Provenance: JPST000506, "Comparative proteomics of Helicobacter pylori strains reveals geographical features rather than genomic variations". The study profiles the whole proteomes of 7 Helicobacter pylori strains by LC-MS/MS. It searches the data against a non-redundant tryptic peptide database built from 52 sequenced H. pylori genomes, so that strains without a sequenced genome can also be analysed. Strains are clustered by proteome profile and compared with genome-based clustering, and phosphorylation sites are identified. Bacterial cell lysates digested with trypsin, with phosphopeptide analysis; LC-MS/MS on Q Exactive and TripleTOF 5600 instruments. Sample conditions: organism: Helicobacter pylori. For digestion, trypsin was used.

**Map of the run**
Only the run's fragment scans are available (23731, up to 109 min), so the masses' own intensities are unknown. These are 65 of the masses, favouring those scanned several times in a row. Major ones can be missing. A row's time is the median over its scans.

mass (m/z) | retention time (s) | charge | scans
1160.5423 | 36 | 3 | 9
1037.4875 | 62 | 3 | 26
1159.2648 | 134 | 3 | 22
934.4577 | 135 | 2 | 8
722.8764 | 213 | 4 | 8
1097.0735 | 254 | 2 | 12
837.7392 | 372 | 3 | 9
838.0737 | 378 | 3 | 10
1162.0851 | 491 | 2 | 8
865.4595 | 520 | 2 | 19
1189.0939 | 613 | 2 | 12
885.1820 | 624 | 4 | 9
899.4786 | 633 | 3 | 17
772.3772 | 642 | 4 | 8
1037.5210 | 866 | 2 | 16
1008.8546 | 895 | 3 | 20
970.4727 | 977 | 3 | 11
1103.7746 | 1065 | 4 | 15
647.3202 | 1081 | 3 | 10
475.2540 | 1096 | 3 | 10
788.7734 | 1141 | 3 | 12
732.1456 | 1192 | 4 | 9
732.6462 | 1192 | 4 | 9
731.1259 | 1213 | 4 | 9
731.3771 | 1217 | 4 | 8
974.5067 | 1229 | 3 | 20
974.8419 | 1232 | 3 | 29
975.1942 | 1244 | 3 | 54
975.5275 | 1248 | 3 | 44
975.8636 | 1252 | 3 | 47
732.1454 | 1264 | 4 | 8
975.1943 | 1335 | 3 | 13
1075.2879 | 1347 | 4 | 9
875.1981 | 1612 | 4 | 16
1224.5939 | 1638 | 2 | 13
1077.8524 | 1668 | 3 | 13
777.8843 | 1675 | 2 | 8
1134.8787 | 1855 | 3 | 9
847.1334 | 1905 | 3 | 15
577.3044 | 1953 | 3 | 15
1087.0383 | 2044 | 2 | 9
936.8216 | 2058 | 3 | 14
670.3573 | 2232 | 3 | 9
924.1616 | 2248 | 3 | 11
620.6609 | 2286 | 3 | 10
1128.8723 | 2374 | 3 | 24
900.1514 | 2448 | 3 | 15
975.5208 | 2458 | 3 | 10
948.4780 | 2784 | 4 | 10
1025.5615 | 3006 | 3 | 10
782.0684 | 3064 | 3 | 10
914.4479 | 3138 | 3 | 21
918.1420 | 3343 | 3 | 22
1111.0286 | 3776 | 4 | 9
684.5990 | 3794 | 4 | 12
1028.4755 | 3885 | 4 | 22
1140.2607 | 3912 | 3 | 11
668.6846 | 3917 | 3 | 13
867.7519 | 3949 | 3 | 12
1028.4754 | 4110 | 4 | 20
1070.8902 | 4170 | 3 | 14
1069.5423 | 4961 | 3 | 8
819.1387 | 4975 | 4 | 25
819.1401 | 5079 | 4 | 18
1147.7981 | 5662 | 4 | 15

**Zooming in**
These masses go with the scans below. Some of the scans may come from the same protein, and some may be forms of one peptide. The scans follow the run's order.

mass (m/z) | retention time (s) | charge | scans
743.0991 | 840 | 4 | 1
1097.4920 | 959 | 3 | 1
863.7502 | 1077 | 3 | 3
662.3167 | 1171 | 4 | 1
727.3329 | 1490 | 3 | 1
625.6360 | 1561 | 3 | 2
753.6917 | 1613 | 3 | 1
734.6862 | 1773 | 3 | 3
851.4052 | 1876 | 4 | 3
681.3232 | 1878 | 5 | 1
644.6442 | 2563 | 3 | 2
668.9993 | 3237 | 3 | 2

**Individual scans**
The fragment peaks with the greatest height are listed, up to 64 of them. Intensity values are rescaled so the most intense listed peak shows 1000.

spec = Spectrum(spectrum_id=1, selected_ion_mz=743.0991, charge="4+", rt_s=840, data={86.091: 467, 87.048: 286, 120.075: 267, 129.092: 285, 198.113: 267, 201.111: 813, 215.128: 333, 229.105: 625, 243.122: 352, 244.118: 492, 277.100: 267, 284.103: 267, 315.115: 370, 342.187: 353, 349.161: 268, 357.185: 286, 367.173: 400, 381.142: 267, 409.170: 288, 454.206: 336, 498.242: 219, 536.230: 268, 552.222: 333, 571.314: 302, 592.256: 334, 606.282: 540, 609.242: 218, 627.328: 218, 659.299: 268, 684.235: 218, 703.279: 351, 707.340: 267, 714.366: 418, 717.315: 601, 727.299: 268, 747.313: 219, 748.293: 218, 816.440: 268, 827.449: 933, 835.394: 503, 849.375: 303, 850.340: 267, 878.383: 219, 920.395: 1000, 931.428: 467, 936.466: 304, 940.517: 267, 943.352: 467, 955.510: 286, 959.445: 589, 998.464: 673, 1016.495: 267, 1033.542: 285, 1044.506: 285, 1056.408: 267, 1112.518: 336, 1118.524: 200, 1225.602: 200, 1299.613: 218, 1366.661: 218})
Ions assigned:
y6	707.340
y7 +Q	835.394
y8 +Y	998.464
y9 +N	1112.518
y10 +I	1225.602
b7	747.313
b9 +IA	931.428
b10 +L	1044.506
Suggested sequence: DKESASEIALNWAEAEINYQNFNNAK (0.90)
Protein: Flagellar protein (CV728_00975, A0A518YDR4)

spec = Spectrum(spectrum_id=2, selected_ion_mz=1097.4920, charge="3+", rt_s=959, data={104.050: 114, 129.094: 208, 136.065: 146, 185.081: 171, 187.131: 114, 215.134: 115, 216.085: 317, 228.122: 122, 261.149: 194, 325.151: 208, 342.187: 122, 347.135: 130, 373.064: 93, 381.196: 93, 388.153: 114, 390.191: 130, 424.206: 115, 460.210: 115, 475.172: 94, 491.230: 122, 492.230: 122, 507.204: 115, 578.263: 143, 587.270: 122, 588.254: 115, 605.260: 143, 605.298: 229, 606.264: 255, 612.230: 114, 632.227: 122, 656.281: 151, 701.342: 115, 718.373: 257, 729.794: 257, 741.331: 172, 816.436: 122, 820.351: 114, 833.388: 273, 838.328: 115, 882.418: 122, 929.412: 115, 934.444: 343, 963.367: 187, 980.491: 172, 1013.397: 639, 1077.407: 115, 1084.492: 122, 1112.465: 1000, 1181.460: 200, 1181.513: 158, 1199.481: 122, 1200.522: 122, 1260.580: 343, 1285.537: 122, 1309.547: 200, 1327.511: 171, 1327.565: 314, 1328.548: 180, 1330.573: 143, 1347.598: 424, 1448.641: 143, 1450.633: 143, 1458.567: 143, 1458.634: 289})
Ions assigned:
y3 +ENK	390.191
y5 +NT	605.298
y6 +I	718.373
y7 +D	833.388
y8 +T	934.444
y10 +YY	1260.580
y11 +S	1347.598
y12 +T	1448.641
b5	606.264
b8 +YDE	1013.397
b8 2+	507.204
b9 +V	1112.465
b10 +S	1199.481
b11 +Q	1327.565
b12 2+ +M	729.794
y5-H2O	587.270
y6-NH3	701.342
y11-NH3	1330.573
b5-H2O	588.254
b10-H2O	1181.513
b11-H2O	1309.547
int SQM	347.135
Imm-M	104.050
Suggested sequence: FAYSHYDEVSQMVIATTSYYTDINTENK (0.99)
Protein: a variant or close relative of Methyl-accepting chemotaxis protein TlpB (tlpB, A0A7K1NYX8)

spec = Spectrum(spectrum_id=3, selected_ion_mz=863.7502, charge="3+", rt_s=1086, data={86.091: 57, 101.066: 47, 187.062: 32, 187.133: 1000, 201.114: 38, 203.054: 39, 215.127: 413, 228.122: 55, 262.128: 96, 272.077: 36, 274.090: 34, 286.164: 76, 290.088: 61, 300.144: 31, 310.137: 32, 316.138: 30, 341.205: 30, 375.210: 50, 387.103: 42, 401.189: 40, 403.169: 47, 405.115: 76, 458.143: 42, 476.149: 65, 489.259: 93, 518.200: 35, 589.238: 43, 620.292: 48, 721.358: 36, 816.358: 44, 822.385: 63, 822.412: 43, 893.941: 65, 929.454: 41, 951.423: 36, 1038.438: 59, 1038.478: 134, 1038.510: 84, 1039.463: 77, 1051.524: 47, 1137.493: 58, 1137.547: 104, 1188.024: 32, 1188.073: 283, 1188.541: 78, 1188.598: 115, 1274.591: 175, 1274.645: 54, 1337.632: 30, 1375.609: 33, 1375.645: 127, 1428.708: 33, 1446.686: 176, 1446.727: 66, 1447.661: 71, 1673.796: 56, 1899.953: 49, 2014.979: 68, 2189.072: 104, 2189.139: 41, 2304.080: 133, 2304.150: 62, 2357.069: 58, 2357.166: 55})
Ions assigned:
y4	489.259
y6 +TM	721.358
y7 +T	822.412
y9 +SE	1038.478
y10 +V	1137.547
y11 +H	1274.591
y12 +T	1375.645
y13 +A	1446.686
y15 +NI	1673.796
y16 2+ +L	893.941
y17 +I	1899.953
y18 +D	2014.979
y19 2+ +S	1051.524
y20 +S	2189.072
y21 +D	2304.080
y22 2+ +A	1188.073
y22-H2O	2357.166
Suggested sequence: TLADSSDILNIATHVSETTMNLDK (0.99)
Protein: a variant or close relative of Methyl-accepting chemotaxis protein TlpB (tlpB, A0A7K1NYX8)

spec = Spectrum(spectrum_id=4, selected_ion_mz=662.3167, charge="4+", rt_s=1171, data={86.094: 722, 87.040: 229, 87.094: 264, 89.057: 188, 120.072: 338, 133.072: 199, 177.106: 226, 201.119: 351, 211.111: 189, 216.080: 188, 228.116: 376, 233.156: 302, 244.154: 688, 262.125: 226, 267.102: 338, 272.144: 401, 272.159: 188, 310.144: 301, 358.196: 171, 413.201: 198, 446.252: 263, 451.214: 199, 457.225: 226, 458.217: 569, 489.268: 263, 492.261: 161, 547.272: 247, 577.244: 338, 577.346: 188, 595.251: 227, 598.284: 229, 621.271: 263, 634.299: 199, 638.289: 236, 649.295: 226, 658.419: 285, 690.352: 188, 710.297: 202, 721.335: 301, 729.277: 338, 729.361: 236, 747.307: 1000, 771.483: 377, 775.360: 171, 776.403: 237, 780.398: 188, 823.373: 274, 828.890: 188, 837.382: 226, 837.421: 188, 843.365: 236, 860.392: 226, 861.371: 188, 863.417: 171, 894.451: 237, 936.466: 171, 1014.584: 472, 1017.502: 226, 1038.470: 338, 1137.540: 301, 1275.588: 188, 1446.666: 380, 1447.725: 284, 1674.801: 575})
Ions assigned:
y4	489.268
y9	1038.470
y10 +V	1137.540
y13 +ATH	1446.666
y14 2+ +I	780.398
y15 2+ +N	837.421
b2 +[+57.0215]-TL	272.159
b4 +AD	458.217
b7 +SSD	747.307
b8 +I	860.392
y3-NH3	358.196
y15-NH3 2+	828.890
Imm-L/I	86.094
Suggested sequence: [+57.0215]-TLADSSDILNIATHVSETTMNLDK (0.35)
Protein: a variant or close relative of Methyl-accepting chemotaxis protein TlpB (tlpB, A0A7K1NYX8), if the peptide is right

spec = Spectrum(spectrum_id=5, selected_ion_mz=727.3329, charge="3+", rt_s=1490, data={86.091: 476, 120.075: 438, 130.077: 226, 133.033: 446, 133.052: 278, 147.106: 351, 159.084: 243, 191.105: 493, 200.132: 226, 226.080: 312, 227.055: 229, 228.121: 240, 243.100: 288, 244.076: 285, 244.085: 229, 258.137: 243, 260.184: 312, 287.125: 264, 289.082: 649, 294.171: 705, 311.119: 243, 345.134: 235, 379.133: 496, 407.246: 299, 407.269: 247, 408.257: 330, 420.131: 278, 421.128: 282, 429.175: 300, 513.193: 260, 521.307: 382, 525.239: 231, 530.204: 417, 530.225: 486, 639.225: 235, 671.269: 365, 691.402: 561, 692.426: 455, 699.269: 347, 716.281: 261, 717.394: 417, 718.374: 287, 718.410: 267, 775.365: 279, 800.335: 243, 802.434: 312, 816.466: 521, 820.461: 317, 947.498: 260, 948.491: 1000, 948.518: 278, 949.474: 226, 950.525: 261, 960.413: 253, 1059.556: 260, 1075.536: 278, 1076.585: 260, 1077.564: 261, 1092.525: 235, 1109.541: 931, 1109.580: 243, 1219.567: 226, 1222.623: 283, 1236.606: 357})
Ions assigned:
y3 +LFK	407.269
y4 +N	521.307
y7 +Q[+0.9840]GL	820.461
y9 +C[+57.0215]E	1109.541
y10 +L	1222.623
b5	530.225
y9-NH3	1092.525
b2-H2O	226.080
b5-NH3	513.193
b6-NH3	699.269
Suggested sequence: DQTNAWQNLC[+57.0215]EQ[+0.9840]GLNLFK (0.80); or DQTNAWQNLC[+57.0215]EQGLN[+0.9840]LFK (0.05)
The fragments leave the site open.
Protein: Flagellar protein (CV728_00975, A0A518YDR4)

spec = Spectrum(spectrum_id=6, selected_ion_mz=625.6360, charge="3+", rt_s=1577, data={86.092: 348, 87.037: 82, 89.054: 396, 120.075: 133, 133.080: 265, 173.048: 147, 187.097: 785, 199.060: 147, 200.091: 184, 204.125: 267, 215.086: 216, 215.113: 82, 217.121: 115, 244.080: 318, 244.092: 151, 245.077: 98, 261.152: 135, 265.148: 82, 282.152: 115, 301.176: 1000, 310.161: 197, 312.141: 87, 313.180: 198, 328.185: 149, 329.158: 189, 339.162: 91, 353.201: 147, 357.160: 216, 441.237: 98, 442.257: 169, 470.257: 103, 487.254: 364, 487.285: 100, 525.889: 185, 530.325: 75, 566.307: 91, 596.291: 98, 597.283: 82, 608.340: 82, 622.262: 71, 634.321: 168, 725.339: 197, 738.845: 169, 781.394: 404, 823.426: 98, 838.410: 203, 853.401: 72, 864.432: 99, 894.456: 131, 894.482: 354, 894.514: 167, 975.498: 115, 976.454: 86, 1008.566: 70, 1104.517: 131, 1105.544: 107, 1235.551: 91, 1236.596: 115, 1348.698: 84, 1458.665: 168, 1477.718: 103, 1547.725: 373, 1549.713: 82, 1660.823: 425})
Ions assigned:
y5	596.291
y6 +E	725.339
y7 +L	838.410
y8 +H	975.498
y9 +E	1104.517
y10 +M	1235.551
y12 2+ +QL	738.845
y13 +A	1547.725
y14 +L	1660.823
b3 +DVL	328.185
y12-H2O	1458.665
Suggested sequence: DVLAQLMEHLETGQYK (0.90)
Protein: a variant or close relative of Methyl-accepting chemotaxis protein TlpB (tlpB, A0A7K1NYX8)

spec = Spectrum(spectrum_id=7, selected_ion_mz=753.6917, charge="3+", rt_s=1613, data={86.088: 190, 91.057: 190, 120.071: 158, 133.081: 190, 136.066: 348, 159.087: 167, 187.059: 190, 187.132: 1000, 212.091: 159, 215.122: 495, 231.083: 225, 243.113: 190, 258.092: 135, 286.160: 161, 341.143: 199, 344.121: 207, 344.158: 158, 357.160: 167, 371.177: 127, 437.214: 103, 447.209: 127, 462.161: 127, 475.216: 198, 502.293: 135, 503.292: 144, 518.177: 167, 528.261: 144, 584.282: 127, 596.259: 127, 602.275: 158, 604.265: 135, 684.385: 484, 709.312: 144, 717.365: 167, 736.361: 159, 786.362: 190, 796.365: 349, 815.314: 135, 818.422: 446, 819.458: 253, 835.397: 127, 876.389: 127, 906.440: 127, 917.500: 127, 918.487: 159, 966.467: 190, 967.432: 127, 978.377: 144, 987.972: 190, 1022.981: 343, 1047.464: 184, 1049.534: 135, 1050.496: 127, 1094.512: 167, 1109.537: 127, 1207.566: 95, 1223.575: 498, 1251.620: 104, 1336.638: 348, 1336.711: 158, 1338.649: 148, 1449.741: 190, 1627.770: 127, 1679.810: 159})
Ions assigned:
y4	602.275
y5 +H[+57.0215]	796.365
y7 +GI	966.467
y8 +Q	1094.512
y9 +E	1223.575
y10 +I	1336.638
y11 +L	1449.741
y13 +TE	1679.810
y16 2+ +AYM	1022.981
y4-H2O	584.282
y7-NH3 2+	475.216
int IH[+57.0215]E	437.214
Suggested sequence: TLAYMTELIEQGIH[+57.0215]EYYK (0.45); or TLAYMTEIIEQGIH[+57.0215]EYYK (0.30)
These differ only by I and L, which have the same mass.
Protein: Methyl-accepting chemotaxis protein TlpB (tlpB, A0A7K1NYX8), if the peptide is right

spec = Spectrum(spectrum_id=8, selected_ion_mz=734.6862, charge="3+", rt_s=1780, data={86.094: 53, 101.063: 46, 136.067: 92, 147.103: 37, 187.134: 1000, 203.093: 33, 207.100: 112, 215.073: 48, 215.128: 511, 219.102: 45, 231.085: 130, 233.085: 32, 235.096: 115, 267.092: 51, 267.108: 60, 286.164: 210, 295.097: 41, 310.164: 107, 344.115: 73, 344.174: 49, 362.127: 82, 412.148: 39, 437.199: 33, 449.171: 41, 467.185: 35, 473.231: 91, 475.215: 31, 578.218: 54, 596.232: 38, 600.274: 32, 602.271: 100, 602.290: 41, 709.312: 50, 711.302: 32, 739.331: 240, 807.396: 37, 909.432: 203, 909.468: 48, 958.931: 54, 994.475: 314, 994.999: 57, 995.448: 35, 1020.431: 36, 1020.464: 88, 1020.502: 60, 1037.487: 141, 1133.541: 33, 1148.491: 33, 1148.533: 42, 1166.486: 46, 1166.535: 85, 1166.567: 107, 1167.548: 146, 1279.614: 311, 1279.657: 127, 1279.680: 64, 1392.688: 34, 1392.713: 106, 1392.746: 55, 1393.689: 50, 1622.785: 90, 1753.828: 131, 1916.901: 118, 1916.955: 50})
Ions assigned:
y3 +YYK	473.231
y4 +E	602.290
y5 +H	739.331
y7 +GI	909.432
y8 +Q	1037.487
y9 +E	1166.535
y10 +I	1279.614
y11 +L	1392.713
y13 +TE	1622.785
y14 +M	1753.828
y15 +Y	1916.901
y15 2+	958.931
y16 2+ +A	994.475
y8-NH3	1020.464
y9-H2O	1148.533
int MTEL	475.215
Imm-L/I	86.094
Suggested sequence: TLAYMTELIEQGIHEYYK (0.50); or TLAYMTEIIEQGIHEYYK (0.50)
These differ only by I and L, which have the same mass.
Protein: Methyl-accepting chemotaxis protein TlpB (tlpB, A0A7K1NYX8)

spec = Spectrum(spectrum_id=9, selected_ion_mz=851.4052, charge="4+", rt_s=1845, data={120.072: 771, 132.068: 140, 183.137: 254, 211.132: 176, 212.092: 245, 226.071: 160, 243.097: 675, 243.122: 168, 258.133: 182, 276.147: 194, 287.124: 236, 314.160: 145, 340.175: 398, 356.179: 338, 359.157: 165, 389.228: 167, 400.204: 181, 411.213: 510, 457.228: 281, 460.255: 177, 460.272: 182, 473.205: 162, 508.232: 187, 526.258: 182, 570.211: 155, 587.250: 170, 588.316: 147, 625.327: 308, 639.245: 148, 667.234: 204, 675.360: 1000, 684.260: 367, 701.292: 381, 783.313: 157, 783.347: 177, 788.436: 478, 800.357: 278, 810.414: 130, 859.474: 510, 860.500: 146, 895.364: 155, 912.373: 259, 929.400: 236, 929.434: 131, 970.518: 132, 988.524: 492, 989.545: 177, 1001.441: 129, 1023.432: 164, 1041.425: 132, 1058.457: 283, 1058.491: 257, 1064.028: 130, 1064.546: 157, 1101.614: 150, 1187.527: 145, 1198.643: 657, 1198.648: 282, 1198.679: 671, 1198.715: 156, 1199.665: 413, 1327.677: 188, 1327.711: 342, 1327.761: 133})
Ions assigned:
y4	460.272
y6 +SQ	675.360
y7 +I	788.436
y8 +A	859.474
y9 +E	988.524
y10 +L	1101.614
y11 +P	1198.679
y12 +E	1327.711
y19 2+	1064.028
b4	457.228
b10	1001.441
b11 +G	1058.491
y9-H2O	970.518
b5-H2O	526.258
b6-H2O	625.327
b11-NH3	1041.425
b12-H2O	1187.527
int PNFNN	587.250
int PNFNNN	701.292
Suggested sequence: NQLTSVGDEGGFAPNFNNNVEPLEAISQAIEK (0.90)
Protein: a variant or close relative of Enolase (eno, P48285)

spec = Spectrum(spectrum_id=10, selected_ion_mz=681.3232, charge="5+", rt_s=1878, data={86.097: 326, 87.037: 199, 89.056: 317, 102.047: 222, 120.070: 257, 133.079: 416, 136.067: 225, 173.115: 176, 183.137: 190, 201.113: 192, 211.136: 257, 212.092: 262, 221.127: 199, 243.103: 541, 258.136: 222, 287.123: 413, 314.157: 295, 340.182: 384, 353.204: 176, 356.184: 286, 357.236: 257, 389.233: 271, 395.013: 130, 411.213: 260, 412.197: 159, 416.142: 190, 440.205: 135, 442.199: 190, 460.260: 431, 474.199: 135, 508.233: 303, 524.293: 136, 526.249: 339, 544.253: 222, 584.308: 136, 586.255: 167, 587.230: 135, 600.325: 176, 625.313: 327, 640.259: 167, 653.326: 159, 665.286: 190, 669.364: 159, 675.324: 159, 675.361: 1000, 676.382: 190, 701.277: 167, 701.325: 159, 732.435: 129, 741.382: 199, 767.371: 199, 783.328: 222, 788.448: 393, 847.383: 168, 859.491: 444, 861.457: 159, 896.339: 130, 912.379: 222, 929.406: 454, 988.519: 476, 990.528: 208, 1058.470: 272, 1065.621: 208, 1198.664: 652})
Same neutral mass as scan 9, in a different charge state. The peaks in common include that scan's b11, y6, y7, y8, y9 and y11.
Ions assigned:
y3 +IEK	389.233
y6 +SQA	675.361
y7 +I	788.448
y8 +A	859.491
y9 +E	988.519
y11 +PL	1198.664
b11	1058.470
b4-NH3	440.205
int NNNV	442.199
Imm-L/I	86.097
Suggested sequence: NQLTSVGDEGGFAPNFNNNVEPLEAISQAIEK (0.60)
Protein: a variant or close relative of Enolase (eno, P48285), if the peptide is right

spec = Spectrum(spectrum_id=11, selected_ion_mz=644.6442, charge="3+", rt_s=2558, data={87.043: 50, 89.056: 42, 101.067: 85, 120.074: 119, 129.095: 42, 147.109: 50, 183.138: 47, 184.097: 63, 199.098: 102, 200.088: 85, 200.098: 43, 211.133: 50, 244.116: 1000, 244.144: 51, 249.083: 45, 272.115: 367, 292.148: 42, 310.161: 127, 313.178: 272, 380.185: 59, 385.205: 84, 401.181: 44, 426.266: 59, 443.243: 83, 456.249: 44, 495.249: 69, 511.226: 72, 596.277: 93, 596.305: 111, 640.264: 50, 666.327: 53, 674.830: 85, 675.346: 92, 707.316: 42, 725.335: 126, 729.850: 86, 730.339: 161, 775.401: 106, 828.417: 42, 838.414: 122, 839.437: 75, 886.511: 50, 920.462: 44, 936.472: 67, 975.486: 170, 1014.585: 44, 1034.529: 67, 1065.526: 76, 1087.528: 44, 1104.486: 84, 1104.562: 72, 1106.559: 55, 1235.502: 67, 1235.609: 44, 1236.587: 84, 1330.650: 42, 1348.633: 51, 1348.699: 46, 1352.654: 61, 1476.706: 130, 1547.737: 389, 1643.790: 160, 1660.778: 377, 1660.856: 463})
Against scan 6, the neutral mass is about 57.02 Da heavier. Recurring here: scan 6's y5, y6, y7, y8, y13 and y14. Moved by the same mass: scan 6's b3 to 385.205.
Ions assigned:
y4	495.249
y5 +T	596.305
y6 +E	725.335
y7 +L	838.414
y8 +H	975.486
y11 +LME	1348.633
y11 2+	674.830
y12 +Q	1476.706
y13 +A	1547.737
y14 +L	1660.856
b3 +[+57.0215]-DVL	385.205
b4 +A	456.249
b7 +QLM	828.417
y11-H2O	1330.650
y11-NH3 2+	666.327
y12-H2O 2+	729.850
y12-NH3 2+	730.339
y14-NH3	1643.790
int LAQL	426.266
int LMEH	511.226
Suggested sequence: [+57.0215]-DVLAQLMEHLETGQYK (0.55); or D[+57.0215]VLAQLMEHLETGQYK (0.10)
The fragments leave the site open.
Protein: a variant or close relative of Methyl-accepting chemotaxis protein TlpB (tlpB, A0A7K1NYX8), if the peptide is right

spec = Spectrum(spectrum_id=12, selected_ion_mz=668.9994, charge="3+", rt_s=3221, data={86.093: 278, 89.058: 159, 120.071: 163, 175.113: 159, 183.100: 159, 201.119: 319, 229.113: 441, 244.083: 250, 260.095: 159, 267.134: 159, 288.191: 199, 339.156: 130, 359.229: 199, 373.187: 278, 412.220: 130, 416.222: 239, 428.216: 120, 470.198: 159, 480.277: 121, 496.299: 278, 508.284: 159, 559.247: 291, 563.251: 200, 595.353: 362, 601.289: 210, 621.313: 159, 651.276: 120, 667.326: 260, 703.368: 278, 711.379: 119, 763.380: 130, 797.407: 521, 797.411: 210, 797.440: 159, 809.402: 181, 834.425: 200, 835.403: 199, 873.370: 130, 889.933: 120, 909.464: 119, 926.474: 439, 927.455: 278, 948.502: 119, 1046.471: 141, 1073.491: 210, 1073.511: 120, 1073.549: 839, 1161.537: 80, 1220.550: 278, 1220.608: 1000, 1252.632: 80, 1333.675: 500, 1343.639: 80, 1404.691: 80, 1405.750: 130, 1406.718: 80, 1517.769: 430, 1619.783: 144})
Ions assigned:
y4	496.299
y7 +SDV	797.440
y8 +E	926.474
y9 +F	1073.549
y10 +F	1220.608
y11 +I	1333.675
b5-H2O	470.198
Suggested sequence: LDAGMLAIFFESDVHALR (0.90)
Protein: a variant or close relative of DUF386 family protein (HGK51_02125, A0ABD7CCD8)

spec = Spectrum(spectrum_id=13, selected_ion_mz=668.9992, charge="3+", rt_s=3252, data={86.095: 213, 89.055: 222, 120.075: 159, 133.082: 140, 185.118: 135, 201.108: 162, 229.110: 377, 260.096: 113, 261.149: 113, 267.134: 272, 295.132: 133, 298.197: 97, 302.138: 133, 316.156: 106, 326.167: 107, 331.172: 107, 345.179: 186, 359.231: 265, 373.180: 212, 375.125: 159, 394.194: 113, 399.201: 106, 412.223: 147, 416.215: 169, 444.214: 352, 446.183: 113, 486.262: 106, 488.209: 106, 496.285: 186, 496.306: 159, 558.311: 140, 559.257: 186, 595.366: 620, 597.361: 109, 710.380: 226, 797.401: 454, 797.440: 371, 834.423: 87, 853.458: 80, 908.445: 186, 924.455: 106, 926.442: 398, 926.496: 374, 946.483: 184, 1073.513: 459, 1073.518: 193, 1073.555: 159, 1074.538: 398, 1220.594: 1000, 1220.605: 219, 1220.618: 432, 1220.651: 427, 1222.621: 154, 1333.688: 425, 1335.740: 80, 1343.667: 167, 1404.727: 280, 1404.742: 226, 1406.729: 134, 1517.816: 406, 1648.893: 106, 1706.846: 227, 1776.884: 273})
Same precursor as scan 12. Recurring here: scan 12's y4, y7, y9, y10 and y11.
Ions assigned:
y4	496.306
y5 +V	595.366
y6 +D	710.380
y7 +S	797.440
y9 +FE	1073.555
y10 +F	1220.605
y11 +I	1333.688
y12 +A	1404.727
y13 +L	1517.816
y16 +AGM	1776.884
y17 2+ +D	946.483
b5	488.209
y8-H2O	908.445
Imm-L/I	86.095
Suggested sequence: LDAGMLAIFFESDVHALR (0.99)
Protein: a variant or close relative of DUF386 family protein (HGK51_02125, A0ABD7CCD8)

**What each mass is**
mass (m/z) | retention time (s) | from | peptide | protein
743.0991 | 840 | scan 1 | DKESASEIALNWAEAEINYQNFNNAK | Flagellar protein (A0A518YDR4)
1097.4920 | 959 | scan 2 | FAYSHYDEVSQMVIATTSYYTDINTENK | a variant or close relative of tlpB
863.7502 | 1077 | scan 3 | TLADSSDILNIATHVSETTMNLDK | a variant or close relative of tlpB
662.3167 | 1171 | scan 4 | [+57.0215]-TLADSSDILNIATHVSETTMNLDK (only a guess) | a variant or close relative of tlpB, if the peptide is right
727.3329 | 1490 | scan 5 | DQTNAWQNLC[+57.0215]EQ[+0.9840]GLNLFK (site uncertain) | Flagellar protein (A0A518YDR4)
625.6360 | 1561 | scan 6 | DVLAQLMEHLETGQYK | a variant or close relative of tlpB
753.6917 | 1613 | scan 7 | TLAYMTELIEQGIH[+57.0215]EYYK (only a guess) | tlpB, if the peptide is right
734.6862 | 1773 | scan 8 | TLAYMTELIEQGIHEYYK (I or L uncertain) | tlpB
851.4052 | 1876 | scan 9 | NQLTSVGDEGGFAPNFNNNVEPLEAISQAIEK | a variant or close relative of eno
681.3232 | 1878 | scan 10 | NQLTSVGDEGGFAPNFNNNVEPLEAISQAIEK (uncertain) | a variant or close relative of eno, if the peptide is right
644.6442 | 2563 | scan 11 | [+57.0215]-DVLAQLMEHLETGQYK (uncertain) | a variant or close relative of tlpB, if the peptide is right
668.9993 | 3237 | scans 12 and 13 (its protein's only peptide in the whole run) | LDAGMLAIFFESDVHALR | a variant or close relative of DUF386 family protein (A0ABD7CCD8) (rests on one peptide)

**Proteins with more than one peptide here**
- Scans 1 and 5: 2 peptides of Flagellar protein (CV728_00975, A0A518YDR4). These scans cover residues 338-363 and 780-797 of its 801 residues.
- Scans 2, 3, 6 and 8: 4 peptides of Methyl-accepting chemotaxis protein TlpB (tlpB, A0A7K1NYX8) or of its close relatives. Scans 4, 7 and 11 may belong here too.